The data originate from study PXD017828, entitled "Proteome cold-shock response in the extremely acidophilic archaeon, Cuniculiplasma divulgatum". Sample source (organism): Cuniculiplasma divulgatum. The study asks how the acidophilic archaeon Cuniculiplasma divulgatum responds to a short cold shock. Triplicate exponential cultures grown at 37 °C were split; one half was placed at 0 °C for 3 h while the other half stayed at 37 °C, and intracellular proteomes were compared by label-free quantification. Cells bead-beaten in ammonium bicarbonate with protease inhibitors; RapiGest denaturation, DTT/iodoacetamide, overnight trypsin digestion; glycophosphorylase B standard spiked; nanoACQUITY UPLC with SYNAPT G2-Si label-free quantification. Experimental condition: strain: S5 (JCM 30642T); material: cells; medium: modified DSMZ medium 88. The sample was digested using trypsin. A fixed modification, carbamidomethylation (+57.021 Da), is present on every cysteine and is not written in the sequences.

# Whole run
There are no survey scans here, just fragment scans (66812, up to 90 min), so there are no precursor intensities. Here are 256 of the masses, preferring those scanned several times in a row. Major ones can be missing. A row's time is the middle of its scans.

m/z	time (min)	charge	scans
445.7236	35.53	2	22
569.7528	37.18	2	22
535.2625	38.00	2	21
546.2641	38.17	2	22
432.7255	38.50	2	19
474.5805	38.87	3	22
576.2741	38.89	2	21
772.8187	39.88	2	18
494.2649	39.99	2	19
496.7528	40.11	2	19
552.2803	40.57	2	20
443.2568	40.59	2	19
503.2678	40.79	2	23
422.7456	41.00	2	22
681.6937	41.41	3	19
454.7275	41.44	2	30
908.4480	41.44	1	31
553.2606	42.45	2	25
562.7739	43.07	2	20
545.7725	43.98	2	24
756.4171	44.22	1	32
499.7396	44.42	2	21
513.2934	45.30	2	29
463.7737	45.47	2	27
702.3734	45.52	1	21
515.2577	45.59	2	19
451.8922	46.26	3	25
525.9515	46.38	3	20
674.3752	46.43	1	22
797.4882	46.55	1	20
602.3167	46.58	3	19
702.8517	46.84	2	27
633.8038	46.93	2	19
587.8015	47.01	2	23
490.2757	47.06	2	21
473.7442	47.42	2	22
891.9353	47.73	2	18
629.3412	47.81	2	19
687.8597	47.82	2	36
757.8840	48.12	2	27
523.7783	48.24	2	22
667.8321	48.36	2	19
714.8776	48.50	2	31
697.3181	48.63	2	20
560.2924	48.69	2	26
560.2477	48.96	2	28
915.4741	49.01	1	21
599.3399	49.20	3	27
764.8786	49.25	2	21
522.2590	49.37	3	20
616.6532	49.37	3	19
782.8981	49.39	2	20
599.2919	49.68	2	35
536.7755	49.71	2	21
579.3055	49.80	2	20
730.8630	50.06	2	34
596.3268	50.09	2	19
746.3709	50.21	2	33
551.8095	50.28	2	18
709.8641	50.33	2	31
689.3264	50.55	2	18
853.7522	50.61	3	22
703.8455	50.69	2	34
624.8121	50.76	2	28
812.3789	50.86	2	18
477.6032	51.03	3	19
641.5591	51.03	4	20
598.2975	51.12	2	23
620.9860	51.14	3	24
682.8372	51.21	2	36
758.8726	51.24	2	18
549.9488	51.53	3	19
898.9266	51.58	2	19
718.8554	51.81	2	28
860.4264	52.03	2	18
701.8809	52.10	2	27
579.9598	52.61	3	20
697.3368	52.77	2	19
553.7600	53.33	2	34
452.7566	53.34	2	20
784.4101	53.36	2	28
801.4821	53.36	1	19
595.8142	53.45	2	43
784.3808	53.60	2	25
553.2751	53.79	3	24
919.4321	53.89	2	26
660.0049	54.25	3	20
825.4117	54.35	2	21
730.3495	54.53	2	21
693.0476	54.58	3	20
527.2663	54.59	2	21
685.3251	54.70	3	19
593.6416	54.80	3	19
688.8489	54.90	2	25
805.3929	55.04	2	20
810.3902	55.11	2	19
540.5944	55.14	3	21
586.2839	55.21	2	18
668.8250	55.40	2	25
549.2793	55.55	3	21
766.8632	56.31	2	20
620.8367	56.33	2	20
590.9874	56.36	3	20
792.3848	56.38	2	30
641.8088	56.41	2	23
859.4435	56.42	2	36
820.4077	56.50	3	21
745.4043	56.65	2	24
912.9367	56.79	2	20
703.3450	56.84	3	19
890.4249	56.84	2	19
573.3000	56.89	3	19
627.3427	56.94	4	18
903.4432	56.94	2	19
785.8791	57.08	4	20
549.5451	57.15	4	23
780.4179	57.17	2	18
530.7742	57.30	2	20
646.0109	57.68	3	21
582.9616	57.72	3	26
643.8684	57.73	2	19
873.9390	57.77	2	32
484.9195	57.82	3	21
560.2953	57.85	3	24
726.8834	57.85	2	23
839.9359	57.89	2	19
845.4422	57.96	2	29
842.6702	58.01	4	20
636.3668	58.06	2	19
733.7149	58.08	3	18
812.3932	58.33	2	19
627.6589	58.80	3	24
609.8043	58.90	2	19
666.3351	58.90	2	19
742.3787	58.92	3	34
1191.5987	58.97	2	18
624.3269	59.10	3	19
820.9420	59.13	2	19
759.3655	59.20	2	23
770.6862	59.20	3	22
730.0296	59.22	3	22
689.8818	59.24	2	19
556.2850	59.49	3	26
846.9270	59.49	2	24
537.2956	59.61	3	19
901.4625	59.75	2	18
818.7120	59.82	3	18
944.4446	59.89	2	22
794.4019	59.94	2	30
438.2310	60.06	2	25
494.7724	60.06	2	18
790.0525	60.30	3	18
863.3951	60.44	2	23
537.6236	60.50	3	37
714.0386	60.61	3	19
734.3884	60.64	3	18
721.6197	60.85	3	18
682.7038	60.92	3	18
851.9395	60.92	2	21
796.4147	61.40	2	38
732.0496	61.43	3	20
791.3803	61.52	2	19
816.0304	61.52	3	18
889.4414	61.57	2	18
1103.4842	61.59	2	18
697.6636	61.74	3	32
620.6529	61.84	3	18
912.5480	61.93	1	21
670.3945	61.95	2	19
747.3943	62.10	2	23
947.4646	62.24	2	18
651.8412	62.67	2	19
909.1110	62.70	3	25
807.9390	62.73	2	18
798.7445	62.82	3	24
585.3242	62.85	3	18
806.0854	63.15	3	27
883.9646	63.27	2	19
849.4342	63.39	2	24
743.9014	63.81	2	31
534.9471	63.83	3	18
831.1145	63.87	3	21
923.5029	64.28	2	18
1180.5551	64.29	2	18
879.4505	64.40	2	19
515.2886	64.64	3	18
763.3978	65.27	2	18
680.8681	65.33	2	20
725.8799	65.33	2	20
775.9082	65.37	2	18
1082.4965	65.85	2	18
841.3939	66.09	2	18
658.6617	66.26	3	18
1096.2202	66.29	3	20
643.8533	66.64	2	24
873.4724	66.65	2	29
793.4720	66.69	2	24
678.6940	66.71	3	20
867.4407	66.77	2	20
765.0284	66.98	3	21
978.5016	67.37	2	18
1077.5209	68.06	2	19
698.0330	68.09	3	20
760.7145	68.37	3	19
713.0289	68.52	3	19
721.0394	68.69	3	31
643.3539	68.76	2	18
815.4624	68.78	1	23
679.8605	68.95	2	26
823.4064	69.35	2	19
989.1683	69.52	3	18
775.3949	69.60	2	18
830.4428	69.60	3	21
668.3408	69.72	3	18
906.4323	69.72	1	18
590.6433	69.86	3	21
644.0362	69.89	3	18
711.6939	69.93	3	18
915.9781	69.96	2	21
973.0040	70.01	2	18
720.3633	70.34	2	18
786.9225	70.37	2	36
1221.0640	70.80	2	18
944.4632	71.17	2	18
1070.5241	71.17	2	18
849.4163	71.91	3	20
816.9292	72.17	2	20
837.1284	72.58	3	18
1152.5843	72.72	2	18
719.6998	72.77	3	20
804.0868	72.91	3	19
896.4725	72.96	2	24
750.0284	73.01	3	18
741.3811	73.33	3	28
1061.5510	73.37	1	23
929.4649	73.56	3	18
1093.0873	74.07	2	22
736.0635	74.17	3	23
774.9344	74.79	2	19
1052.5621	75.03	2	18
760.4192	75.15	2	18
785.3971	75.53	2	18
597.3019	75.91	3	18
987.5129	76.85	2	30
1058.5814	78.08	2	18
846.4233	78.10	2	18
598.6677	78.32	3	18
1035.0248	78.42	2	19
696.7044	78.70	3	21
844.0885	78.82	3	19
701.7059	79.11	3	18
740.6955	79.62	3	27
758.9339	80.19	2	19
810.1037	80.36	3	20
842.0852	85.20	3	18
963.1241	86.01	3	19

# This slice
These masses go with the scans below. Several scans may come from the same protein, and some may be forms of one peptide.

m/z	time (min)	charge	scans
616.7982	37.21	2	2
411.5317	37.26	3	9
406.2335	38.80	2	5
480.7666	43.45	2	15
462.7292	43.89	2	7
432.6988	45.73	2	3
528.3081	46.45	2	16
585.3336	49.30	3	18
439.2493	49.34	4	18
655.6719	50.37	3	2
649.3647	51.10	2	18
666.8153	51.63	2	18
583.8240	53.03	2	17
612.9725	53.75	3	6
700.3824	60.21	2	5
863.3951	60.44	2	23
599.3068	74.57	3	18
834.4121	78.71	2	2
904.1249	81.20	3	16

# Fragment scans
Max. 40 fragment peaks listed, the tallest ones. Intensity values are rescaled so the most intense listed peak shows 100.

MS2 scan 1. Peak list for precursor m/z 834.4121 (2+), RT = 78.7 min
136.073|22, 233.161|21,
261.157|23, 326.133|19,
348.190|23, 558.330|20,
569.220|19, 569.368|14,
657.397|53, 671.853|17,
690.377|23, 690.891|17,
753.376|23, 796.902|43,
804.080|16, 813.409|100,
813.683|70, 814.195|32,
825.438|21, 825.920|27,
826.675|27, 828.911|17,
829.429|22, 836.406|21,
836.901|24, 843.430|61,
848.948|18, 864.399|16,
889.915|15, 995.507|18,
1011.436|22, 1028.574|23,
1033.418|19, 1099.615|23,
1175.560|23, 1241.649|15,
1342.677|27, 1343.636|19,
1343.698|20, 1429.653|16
Peptide call: FLSPIVEELANEYSG, probability 99%
Protein: Thiol-disulfide isomerase or thioredoxin (CPM_0859, A0A1N5UA86)
Fragment ions: b6 657.397; b12 1342.677; b3 348.190; b2 261.157; b9 1028.574; b10 1099.615; immonium Y 136.073; y9 1011.436; a2 233.161; b5 558.330; y3 326.133; y5 569.220

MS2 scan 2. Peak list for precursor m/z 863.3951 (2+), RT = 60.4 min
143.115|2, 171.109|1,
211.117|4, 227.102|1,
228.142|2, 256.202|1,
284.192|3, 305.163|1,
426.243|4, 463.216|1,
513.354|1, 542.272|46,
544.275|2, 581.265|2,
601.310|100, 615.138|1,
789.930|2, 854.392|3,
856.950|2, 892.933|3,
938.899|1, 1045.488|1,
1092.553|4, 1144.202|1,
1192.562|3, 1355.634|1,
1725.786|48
Peptide call: QGNAYFGVSEYTDFK, probability 60%
Protein: Large ribosomal subunit protein uL5 (rpl5, A0A1N5VXM5), if the peptide is right
Fragment ions: parent 1725.786; y10 1192.562; parent-H2O^2 854.392; y9 1045.488; y11 1355.634

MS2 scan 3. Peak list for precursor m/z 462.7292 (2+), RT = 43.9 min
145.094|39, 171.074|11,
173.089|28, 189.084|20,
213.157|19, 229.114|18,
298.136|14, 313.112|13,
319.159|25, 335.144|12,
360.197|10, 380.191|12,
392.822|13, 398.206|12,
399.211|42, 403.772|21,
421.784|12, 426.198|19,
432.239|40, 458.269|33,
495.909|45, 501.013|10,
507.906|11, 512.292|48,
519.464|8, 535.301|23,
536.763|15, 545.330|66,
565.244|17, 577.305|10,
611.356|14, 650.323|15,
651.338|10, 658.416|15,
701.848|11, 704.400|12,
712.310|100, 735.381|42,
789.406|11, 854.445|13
Peptide call: VLFTECR, probability 90%
Protein: 30S ribosomal protein S17 (CPM_1560, A0A1N5VY11)
Fragment ions: y5 712.310; b2 213.157; y4 565.244; y2 335.144

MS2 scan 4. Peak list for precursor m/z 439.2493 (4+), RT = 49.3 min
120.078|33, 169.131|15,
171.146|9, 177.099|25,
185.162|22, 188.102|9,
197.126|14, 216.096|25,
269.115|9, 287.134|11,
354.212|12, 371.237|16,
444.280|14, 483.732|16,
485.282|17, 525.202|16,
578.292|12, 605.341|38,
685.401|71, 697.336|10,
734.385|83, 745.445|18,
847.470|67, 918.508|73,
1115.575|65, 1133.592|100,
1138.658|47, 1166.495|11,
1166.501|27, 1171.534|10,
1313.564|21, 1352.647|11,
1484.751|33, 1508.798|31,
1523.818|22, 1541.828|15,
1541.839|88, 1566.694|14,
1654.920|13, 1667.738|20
Peptide call: VIEMLTGHKPVLTTSK, probability 60%
Protein: Large ribosomal subunit protein uL5 (rpl5, A0A1N5VXM5), if the peptide is right
Fragment ions: y14 1541.839; y14-H2O 1523.818; a2 185.162; y7 745.445; y15 1654.920

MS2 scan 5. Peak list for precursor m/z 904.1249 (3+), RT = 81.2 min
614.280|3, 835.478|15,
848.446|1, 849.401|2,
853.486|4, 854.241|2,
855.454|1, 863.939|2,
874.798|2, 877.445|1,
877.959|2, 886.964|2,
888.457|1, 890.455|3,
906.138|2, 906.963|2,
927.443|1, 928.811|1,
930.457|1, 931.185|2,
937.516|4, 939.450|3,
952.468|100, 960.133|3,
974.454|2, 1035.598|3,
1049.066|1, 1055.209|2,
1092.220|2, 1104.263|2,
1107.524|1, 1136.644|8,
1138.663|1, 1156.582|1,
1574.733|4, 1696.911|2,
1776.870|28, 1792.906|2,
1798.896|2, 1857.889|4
Peptide call: VDVDANPEVSSSFNITSIPTVIMFK, probability 60%
Protein: Thiol-disulfide isomerase or thioredoxin (CPM_0859, A0A1N5UA86), if the peptide is right
Fragment ions: y7 835.478; y10 1136.644; b15 1574.733; b18-H2O 1857.889; b6 614.280; y9 1035.598; b9 939.450; y16-NH3^2 877.959; y19^2 1049.066

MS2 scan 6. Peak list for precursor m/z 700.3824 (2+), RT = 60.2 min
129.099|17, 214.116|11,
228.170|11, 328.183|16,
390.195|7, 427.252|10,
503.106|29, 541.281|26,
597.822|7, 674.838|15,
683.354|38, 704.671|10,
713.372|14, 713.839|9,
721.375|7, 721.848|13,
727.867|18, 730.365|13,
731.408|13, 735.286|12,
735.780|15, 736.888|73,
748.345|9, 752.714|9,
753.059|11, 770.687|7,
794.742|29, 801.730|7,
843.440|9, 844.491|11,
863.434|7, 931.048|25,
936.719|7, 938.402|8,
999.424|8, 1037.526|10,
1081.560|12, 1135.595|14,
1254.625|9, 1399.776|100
Peptide call: none found

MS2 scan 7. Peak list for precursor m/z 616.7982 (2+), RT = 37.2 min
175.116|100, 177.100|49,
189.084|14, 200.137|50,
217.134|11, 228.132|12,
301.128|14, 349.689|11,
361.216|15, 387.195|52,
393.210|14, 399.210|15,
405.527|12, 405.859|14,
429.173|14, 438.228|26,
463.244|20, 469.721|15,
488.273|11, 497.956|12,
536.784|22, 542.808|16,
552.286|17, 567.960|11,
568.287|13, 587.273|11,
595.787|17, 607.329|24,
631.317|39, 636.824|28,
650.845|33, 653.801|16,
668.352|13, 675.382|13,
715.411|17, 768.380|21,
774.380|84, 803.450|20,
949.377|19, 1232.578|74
Peptide call: CPYHSNLSVR, probability 90%
Protein: 30S ribosomal protein S17 (CPM_1560, A0A1N5VY11)
Fragment ions: y1 175.116; parent 1232.578; y9^2 536.784; y3 361.216; y6 675.382

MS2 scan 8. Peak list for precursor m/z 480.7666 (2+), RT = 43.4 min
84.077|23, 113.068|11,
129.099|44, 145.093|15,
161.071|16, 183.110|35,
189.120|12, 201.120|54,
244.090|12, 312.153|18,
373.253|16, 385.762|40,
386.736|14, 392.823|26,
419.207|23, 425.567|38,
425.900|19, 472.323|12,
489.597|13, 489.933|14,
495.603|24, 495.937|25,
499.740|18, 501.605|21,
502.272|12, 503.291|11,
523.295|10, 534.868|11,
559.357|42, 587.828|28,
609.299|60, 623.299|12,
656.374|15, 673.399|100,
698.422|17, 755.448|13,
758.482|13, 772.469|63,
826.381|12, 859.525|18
Peptide call: GMVNSVVVR, probability 99%
Protein: 30S ribosomal protein S17 (CPM_1560, A0A1N5VY11)
Fragment ions: y6 673.399; y7 772.469; y5 559.357; y3 373.253; y6-NH3 656.374; y7^2 386.736; y7-NH3 755.448; y4 472.323

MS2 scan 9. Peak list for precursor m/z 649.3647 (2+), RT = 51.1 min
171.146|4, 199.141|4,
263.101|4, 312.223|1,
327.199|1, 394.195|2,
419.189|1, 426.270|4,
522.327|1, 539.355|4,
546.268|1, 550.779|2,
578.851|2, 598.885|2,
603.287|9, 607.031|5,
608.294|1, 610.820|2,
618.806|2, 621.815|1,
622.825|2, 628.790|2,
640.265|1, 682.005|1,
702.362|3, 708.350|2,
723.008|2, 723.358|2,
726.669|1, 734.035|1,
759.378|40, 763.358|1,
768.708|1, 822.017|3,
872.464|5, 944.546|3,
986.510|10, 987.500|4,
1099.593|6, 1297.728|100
Peptide call: VVINIGVGQAGDR, probability 99%
Protein: Large ribosomal subunit protein uL5 (rpl5, A0A1N5VXM5)
Fragment ions: parent 1297.728; y8 759.378; y10 986.510; y6 603.287; y11 1099.593; y9 872.464; b4 426.270; b2 199.141; b5 539.355; y7 702.362; y5 546.268; b3 312.223; b5-NH3 522.327

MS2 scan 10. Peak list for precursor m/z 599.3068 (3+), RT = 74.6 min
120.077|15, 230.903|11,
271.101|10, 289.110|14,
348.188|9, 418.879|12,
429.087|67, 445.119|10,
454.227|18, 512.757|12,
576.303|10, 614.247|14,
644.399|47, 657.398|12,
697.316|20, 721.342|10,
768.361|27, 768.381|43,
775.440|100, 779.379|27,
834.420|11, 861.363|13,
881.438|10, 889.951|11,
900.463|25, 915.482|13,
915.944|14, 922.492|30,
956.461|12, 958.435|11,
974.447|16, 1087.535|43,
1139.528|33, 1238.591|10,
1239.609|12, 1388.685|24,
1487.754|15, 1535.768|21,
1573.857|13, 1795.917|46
Relative to scan 1, the neutral mass is about 128.09 Da heavier. The peaks in common include that scan's b3 and b6. Shifted by that mass: that scan's y3 to 454.227 (y4 here), y5 to 697.316 (y6 here), y9 to 1139.528 (y10 here).
Peptide call: FLSPIVEELANEYSGK, probability 99%
Protein: Thiol-disulfide isomerase or thioredoxin (CPM_0859, A0A1N5UA86)
Fragment ions: parent 1795.917; y14^2 768.381; y10 1139.528; y7 768.361; y14 1535.768; y6 697.316; y4 454.227; b13-H2O 1487.754; b8 915.482; b6 657.398; y11 1238.591; y8 881.438; b3 348.188

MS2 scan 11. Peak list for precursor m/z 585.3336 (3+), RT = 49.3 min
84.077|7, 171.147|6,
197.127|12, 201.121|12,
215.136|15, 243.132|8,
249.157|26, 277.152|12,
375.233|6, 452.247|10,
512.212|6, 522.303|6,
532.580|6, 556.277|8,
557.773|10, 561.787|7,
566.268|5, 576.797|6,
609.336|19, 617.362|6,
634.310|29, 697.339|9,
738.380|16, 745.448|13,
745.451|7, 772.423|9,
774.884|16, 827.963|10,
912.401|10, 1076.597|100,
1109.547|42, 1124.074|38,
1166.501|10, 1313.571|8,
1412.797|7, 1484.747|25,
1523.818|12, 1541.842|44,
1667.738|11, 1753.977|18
Peptide call: VIEMLTGHKPVLTTSK, probability 90%
Protein: Large ribosomal subunit protein uL5 (rpl5, A0A1N5VXM5)
Fragment ions: y14 1541.842; parent 1753.977; y7 745.448; y14-H2O 1523.818; y15^2 827.963; y13 1412.797

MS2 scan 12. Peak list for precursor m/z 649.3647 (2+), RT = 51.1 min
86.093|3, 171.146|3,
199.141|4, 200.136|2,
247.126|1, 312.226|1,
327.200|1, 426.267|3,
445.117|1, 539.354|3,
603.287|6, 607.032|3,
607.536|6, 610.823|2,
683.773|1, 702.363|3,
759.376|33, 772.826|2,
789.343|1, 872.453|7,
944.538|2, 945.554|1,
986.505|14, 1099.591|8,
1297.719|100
Same precursor as scan 9 and at about the same time. Shared peaks include that scan's b4, b5, y6, y7, y8, y9, y10 and y11.
Peptide call: VVINIGVGQAGDR, probability 99%
Protein: Large ribosomal subunit protein uL5 (rpl5, A0A1N5VXM5)
Fragment ions: parent 1297.719; y8 759.376; y10 986.505; y11 1099.591; y9 872.453; y6 603.287; b2 199.141; b4 426.267; y7 702.363; b5 539.354; b3 312.226

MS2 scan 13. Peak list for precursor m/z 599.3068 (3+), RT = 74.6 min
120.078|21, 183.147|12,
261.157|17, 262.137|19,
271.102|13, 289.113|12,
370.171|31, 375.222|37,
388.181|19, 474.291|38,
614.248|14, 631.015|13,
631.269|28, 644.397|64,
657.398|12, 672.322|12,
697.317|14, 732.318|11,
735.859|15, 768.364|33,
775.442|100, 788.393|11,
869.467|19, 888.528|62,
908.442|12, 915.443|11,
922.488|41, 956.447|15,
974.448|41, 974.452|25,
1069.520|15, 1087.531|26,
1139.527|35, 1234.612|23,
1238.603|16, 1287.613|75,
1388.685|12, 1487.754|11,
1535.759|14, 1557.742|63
Same precursor as scan 10 and at about the same time. Recurring here: scan 10's b6, y6, y7, y10, y11 and y14.
Peptide call: FLSPIVEELANEYSGK, probability 90%
Protein: Thiol-disulfide isomerase or thioredoxin (CPM_0859, A0A1N5UA86)
Fragment ions: y10 1139.527; y7 768.364; immonium F 120.078; b2 261.157; y11 1238.603; y6 697.317; y14 1535.759; b6 657.398; b13-H2O 1487.754

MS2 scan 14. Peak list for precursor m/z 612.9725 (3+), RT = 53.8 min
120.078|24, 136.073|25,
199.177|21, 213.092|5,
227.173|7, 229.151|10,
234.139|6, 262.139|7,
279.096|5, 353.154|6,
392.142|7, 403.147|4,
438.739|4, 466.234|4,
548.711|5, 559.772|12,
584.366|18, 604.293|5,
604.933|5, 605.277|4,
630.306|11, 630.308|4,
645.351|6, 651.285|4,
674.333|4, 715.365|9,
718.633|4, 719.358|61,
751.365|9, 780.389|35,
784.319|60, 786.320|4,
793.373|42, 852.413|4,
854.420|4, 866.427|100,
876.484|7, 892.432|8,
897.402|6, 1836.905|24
Peptide call: MKPVELTDATFNDEVK, probability 80%
Protein: Thiol-disulfide isomerase or thioredoxin (CPM_0859, A0A1N5UA86), if the peptide is right
Fragment ions: y14-H2O^2 780.389; parent 1836.905; immonium F 120.078; y2-NH3 229.151; y6 751.365; y5 604.293; y7 852.413; b12^2 674.333

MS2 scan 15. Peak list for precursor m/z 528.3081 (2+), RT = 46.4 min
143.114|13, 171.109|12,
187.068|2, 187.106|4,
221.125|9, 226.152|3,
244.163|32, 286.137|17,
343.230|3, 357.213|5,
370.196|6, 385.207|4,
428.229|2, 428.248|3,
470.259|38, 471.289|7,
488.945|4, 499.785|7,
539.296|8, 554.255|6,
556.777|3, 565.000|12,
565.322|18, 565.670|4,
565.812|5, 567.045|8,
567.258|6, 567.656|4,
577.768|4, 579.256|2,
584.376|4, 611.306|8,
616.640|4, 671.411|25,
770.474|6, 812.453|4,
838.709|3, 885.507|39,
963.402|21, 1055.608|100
Peptide call: VADVSIGAVPK, probability 99%
Protein: Thiol-disulfide isomerase or thioredoxin (CPM_0859, A0A1N5UA86)
Fragment ions: parent 1055.608; y9 885.507; y10-NH3^2 470.259; y2 244.163; y7 671.411; b3 286.137; b2 171.109; y5 471.289; y8 770.474; a4 357.213; b9 812.453; VS internal 187.106; y6 584.376; b4 385.207; y3 343.230; y2-H2O 226.152

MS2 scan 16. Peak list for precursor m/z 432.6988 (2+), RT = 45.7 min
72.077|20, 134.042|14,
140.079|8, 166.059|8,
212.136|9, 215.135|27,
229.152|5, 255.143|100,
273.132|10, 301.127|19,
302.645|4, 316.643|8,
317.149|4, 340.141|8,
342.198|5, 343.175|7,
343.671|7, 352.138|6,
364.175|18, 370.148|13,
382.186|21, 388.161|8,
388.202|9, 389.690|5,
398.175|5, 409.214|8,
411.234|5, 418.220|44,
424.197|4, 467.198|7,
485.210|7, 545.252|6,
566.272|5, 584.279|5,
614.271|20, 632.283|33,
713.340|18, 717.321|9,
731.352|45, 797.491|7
Peptide call: FPHYSVD, probability 95%
Protein: Large ribosomal subunit protein uL5 (rpl5, A0A1N5VXM5)
Fragment ions: b6 731.352; b5 632.283; b3 382.186; b5-H2O 614.271; b6-H2O 713.340; b3-H2O 364.175; HYS-H2O internal 370.148; b4^2 273.132; y6 717.321; b5^2 316.643; HYS internal 388.161; b4 545.252; PHYSV internal 584.279

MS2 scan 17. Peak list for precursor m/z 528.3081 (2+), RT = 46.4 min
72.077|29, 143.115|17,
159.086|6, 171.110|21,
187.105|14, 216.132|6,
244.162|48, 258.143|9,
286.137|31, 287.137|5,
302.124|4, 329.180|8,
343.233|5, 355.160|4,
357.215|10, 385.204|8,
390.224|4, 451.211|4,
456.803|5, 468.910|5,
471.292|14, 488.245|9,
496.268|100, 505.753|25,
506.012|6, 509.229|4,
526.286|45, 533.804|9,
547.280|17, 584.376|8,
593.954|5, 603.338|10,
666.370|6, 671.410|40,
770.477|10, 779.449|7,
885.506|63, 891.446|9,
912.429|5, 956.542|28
The same precursor as scan 15 and at about the same time. Recurring here: that scan's b4, y2, y3, y5, y6, y7, y8 and y9.
Peptide call: VADVSIGAVPK, probability 99%
Protein: Thiol-disulfide isomerase or thioredoxin (CPM_0859, A0A1N5UA86)
Fragment ions: y9 885.506; y2 244.162; y7 671.410; b3 286.137; y10 956.542; b2 171.110; y5 471.292; y8 770.477; a4 357.215; a3 258.143; b4 385.204; y6 584.376; SIGA internal 329.180; y3 343.233

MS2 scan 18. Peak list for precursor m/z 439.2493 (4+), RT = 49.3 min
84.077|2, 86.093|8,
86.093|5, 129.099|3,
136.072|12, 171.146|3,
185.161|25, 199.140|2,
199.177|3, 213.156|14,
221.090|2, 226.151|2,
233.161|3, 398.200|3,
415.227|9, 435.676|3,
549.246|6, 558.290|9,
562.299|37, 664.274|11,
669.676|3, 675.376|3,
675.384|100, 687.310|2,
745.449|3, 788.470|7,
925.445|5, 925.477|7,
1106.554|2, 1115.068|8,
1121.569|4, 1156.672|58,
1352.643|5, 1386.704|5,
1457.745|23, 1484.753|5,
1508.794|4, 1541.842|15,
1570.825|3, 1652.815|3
Peptide call: VIEMLTGHKPVLTTSK, probability 60%
Protein: Large ribosomal subunit protein uL5 (rpl5, A0A1N5VXM5), if the peptide is right
Fragment ions: a2 185.161; y14 1541.842; b2 213.156; y7 745.449

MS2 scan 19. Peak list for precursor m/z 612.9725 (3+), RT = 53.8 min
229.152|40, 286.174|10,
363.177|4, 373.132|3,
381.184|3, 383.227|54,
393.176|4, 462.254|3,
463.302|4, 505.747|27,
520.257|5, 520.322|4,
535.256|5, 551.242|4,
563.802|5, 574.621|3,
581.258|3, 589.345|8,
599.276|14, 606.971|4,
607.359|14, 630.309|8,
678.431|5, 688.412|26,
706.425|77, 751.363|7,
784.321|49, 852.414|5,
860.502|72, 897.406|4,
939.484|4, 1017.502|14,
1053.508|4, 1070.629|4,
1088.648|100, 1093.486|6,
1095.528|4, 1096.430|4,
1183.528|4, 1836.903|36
Peptide call: MKPVELTDATFNDEVK, probability 60%
Protein: Thiol-disulfide isomerase or thioredoxin (CPM_0859, A0A1N5UA86), if the peptide is right
Fragment ions: y2-NH3 229.152; parent 1836.903; y6 751.363; y7 852.414; b10-NH3^2 535.256; parent-H2O^3 606.971

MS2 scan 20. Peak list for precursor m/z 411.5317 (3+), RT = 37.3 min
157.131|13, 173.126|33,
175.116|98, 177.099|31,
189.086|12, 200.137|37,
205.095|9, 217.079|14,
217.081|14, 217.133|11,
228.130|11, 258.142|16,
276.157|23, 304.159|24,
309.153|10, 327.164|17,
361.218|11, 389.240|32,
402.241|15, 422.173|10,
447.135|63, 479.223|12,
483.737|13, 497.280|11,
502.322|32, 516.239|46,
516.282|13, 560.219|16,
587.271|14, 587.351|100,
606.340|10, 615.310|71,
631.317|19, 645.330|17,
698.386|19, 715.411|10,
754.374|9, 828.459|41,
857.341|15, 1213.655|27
Peptide call: CPYHSNLSVR, probability 60%
Protein: 30S ribosomal protein S17 (CPM_1560, A0A1N5VY11), if the peptide is right
Fragment ions: y1 175.116; y3 361.218

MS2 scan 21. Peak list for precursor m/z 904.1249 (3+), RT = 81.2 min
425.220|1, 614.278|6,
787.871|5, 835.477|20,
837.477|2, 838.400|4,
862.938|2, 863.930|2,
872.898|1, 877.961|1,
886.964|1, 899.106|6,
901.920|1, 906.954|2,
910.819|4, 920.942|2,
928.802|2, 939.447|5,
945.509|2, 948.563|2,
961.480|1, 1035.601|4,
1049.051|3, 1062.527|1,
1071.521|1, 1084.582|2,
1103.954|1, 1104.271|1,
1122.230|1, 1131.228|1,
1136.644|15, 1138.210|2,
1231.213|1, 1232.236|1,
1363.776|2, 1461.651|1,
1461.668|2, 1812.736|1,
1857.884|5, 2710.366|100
Peptide call: VDVDANPEVSSSFNITSIPTVIMFK, probability 90%
Protein: Thiol-disulfide isomerase or thioredoxin (CPM_0859, A0A1N5UA86)
Fragment ions: parent 2710.366; y7 835.477; y10 1136.644; b6 614.278; b18-H2O 1857.884; b9 939.447; y9 1035.601; y19^2 1049.051; y12 1363.776; y8 948.563; y16-NH3^2 877.961; b14 1461.651; y3 425.220

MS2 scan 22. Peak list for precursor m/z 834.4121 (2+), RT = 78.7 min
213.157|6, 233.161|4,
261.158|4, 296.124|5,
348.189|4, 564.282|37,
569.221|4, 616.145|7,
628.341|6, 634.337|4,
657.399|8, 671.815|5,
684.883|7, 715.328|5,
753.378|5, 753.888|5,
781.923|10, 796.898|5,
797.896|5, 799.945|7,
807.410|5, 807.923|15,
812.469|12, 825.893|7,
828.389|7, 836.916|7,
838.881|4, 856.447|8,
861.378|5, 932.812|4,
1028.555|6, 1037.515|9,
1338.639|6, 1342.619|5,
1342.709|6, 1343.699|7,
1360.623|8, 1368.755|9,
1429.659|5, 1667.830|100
Same precursor as scan 1 and at about the same time. Shared peaks include that scan's b2, b3, b6, b9 and y5.
Peptide call: FLSPIVEELANEYSG, probability 90%
Protein: Thiol-disulfide isomerase or thioredoxin (CPM_0859, A0A1N5UA86)
Fragment ions: b6 657.399; parent-NH3^2 825.893; b9 1028.555; b12 1342.709; b3 348.189; y5 569.221; b2 261.158; a2 233.161

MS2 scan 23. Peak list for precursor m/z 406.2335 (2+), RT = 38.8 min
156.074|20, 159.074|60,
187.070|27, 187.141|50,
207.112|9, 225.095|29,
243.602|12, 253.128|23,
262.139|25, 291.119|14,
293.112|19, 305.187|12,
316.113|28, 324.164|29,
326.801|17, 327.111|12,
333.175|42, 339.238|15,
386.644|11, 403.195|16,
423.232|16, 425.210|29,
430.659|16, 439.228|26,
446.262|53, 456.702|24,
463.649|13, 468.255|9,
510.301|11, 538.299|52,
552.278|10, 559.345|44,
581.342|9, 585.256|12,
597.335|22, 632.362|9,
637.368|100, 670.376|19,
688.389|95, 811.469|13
Peptide call: TISHVVVG, probability 90%
Protein: 30S ribosomal protein S17 (CPM_1560, A0A1N5VY11)
Fragment ions: b6 637.368; b5 538.299; a2 187.141; SHV internal 324.164; b4 439.228; y6 597.335; SHVV internal 423.232; parent 811.469; y5 510.301

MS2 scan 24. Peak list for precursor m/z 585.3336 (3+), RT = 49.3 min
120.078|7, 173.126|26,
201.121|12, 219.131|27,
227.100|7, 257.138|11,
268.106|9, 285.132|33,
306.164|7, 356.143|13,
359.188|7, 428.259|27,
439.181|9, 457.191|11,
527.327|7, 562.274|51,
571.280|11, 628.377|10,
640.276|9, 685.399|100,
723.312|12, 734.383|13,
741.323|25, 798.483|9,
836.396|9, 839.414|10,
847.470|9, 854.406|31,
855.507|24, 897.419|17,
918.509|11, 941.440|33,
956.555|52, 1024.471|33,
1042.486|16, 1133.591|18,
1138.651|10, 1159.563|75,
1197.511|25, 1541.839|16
Peptide call: VIEMLTGHKPVLTTSK, probability 60%
Protein: Large ribosomal subunit protein uL5 (rpl5, A0A1N5VXM5), if the peptide is right
Fragment ions: y14 1541.839

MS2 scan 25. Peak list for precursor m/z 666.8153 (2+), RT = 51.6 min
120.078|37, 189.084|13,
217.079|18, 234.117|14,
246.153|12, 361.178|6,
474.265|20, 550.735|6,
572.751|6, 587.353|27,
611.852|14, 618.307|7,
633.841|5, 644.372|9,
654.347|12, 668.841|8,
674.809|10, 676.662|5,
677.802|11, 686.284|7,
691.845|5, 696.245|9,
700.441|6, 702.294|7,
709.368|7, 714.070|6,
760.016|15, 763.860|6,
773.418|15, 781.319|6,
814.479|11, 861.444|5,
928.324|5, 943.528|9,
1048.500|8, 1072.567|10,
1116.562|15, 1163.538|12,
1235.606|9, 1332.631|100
Peptide call: SEDDLELENIR, probability 90%
Protein: Thiol-disulfide isomerase or thioredoxin (CPM_0859, A0A1N5UA86)
Fragment ions: parent 1332.631; b2 217.079; y9 1116.562; y6 773.418; a2 189.084; y5 644.372

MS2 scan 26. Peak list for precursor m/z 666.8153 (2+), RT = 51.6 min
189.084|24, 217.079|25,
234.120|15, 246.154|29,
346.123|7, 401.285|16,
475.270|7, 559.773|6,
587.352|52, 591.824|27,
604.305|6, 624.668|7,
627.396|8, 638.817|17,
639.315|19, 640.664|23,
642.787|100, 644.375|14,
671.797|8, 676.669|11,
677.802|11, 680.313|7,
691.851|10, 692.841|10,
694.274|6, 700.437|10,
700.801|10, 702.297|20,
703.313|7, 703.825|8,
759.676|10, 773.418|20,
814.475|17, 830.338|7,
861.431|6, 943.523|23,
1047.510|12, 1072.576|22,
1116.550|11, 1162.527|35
The same precursor as scan 25 and at about the same time. The peaks in common include scan 25's b2, y5, y6 and y9.
Peptide call: SEDDLELENIR, probability 90%
Protein: Thiol-disulfide isomerase or thioredoxin (CPM_0859, A0A1N5UA86)
Fragment ions: b2 217.079; a2 189.084; y6 773.418; y5 644.375; y9 1116.550

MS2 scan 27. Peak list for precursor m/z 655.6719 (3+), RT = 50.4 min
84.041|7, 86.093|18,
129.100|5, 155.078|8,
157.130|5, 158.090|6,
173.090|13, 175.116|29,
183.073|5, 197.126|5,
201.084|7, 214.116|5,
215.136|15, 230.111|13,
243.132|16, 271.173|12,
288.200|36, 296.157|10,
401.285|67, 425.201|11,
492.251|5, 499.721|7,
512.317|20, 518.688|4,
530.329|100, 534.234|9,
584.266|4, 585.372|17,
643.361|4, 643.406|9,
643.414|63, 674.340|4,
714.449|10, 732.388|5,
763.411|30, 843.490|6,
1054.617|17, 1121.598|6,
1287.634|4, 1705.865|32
Peptide call: MKPVELTDATFNDEVKK, probability 60%
Protein: Thiol-disulfide isomerase or thioredoxin (CPM_0859, A0A1N5UA86), if the peptide is right
Fragment ions: y15 1705.865; y6 732.388; b12^2 674.340

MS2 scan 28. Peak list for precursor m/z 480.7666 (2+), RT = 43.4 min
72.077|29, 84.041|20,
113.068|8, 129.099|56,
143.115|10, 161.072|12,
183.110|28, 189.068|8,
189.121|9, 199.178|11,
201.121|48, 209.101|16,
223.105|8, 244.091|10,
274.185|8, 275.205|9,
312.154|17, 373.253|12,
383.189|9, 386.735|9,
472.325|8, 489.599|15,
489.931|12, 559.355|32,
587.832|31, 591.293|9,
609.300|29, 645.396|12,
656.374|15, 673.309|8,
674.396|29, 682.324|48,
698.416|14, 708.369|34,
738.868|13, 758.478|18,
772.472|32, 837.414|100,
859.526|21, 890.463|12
Same precursor as scan 8 and at about the same time. The peaks in common include scan 8's y3, y4, y5, y7 and y7^2.
Peptide call: GMVNSVVVR, probability 99%
Protein: 30S ribosomal protein S17 (CPM_1560, A0A1N5VY11)
Fragment ions: y7 772.472; y5 559.355; y6-NH3 656.374; y3 373.253; a2 161.072; y7^2 386.735; y4 472.325; y2 274.185; b2 189.068

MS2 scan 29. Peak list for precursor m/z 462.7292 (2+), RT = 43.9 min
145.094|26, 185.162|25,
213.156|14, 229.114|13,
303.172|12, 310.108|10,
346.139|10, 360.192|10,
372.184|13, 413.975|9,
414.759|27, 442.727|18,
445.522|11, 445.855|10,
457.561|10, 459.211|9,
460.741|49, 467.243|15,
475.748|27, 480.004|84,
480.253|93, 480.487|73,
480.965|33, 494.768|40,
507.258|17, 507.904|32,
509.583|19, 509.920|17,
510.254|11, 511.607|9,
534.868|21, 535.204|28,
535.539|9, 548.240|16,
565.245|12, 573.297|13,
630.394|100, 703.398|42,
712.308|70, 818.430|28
Same precursor as scan 3 and at about the same time. The peaks in common include that scan's b2, y4 and y5.
Peptide call: VLFTECR, probability 75%
Protein: 30S ribosomal protein S17 (CPM_1560, A0A1N5VY11), if the peptide is right
Fragment ions: y5 712.308; a2 185.162; b2 213.156; y4 565.245

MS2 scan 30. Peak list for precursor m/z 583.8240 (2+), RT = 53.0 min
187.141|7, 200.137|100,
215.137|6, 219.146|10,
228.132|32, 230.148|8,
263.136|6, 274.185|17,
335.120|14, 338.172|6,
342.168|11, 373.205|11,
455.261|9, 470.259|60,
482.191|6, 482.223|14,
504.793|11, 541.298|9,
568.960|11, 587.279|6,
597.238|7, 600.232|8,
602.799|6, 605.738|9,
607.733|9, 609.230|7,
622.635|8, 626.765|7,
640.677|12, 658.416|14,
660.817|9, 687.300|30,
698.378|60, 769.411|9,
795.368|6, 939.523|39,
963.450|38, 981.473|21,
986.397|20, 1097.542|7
Peptide call: NIGLDIAPPEK, probability 99%
Protein: 30S ribosomal protein S17 (CPM_1560, A0A1N5VY11)
Fragment ions: a2 200.137; y4 470.259; y9 939.523; b2 228.132; y3 373.205; y7 769.411; y5 541.298

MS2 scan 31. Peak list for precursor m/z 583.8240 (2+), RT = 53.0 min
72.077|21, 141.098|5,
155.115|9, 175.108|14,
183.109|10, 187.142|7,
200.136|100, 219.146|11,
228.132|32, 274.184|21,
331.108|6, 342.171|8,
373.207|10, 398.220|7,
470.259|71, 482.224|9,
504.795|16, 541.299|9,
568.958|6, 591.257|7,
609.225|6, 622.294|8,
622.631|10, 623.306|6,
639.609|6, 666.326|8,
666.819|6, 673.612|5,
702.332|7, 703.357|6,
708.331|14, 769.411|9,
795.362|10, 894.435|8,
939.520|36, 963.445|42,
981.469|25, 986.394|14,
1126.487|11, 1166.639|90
The same precursor as scan 30 and at about the same time. Shared peaks include scan 30's b2, y3, y4, y5, y7 and y9.
Peptide call: NIGLDIAPPEK, probability 99%
Protein: 30S ribosomal protein S17 (CPM_1560, A0A1N5VY11)
Fragment ions: a2 200.136; parent 1166.639; y4 470.259; y9 939.520; b2 228.132; y3 373.207; y5 541.299; y7 769.411

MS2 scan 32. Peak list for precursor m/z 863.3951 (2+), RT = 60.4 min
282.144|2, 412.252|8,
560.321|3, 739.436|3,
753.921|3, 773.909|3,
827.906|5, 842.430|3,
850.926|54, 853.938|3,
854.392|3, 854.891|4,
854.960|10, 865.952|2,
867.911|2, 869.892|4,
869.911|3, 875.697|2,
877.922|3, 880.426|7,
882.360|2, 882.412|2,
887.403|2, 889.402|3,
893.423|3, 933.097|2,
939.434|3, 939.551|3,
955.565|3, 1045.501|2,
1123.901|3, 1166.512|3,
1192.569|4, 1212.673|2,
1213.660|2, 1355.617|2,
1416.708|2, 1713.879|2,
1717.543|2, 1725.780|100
Peptide call: QGNAYFGVSEYTDFK, probability 90%
Protein: Large ribosomal subunit protein uL5 (rpl5, A0A1N5VXM5)
Fragment ions: parent 1725.780; parent-NH3^2 854.891; y10 1192.569; y7 889.402; parent-H2O^2 854.392; y11 1355.617; y9 1045.501

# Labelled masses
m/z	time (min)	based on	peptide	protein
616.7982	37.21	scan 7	CPYHSNLSVR	30S ribosomal protein S17 (A0A1N5VY11)
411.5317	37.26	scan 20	CPYHSNLSVR (uncertain)	30S ribosomal protein S17 (A0A1N5VY11), if the peptide is right
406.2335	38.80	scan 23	TISHVVVG	30S ribosomal protein S17 (A0A1N5VY11)
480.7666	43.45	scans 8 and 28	GMVNSVVVR	30S ribosomal protein S17 (A0A1N5VY11)
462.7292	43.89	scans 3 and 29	VLFTECR	30S ribosomal protein S17 (A0A1N5VY11)
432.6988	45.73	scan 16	FPHYSVD	rpl5
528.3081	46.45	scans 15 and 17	VADVSIGAVPK	Thiol-disulfide isomerase or thioredoxin (A0A1N5UA86)
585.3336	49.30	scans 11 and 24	VIEMLTGHKPVLTTSK	rpl5
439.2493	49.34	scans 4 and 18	VIEMLTGHKPVLTTSK (uncertain)	rpl5, if the peptide is right
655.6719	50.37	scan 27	MKPVELTDATFNDEVKK (uncertain)	Thiol-disulfide isomerase or thioredoxin (A0A1N5UA86), if the peptide is right
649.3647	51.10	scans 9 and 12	VVINIGVGQAGDR	rpl5
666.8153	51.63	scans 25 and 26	SEDDLELENIR	Thiol-disulfide isomerase or thioredoxin (A0A1N5UA86)
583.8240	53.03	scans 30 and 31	NIGLDIAPPEK	30S ribosomal protein S17 (A0A1N5VY11)
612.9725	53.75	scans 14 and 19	MKPVELTDATFNDEVK (uncertain)	Thiol-disulfide isomerase or thioredoxin (A0A1N5UA86), if the peptide is right
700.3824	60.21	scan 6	unknown	-
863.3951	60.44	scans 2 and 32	QGNAYFGVSEYTDFK	rpl5
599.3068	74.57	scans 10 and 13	FLSPIVEELANEYSGK	Thiol-disulfide isomerase or thioredoxin (A0A1N5UA86)
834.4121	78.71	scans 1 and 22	FLSPIVEELANEYSG	Thiol-disulfide isomerase or thioredoxin (A0A1N5UA86)
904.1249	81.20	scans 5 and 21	VDVDANPEVSSSFNITSIPTVIMFK	Thiol-disulfide isomerase or thioredoxin (A0A1N5UA86)

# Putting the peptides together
- Scans 1, 10, 13, 15, 17, 21, 22, 25 and 26: 5 peptides of Thiol-disulfide isomerase or thioredoxin (CPM_0859, A0A1N5UA86). These scans cover residues 2-12, 65-80, 86-110 and 114-124 of its 136 residues. Scans 5, 14, 19 and 27 may belong here too.
- Scans 3, 7, 8, 23, 28, 30 and 31: 5 peptides of 30S ribosomal protein S17 (CPM_1560, A0A1N5VY11). These scans cover residues 4-14, 21-30, 42-50, 86-92 and 97-104 of its 108 residues. Scans 20 and 29 may belong here too.
- Scans 9, 11, 12, 16 and 32: 4 peptides of Large ribosomal subunit protein uL5 (rpl5, A0A1N5VXM5). These scans cover residues 15-27, 34-49, 89-95 and 97-111 of its 173 residues. Scans 2, 4, 18 and 24 may belong here too.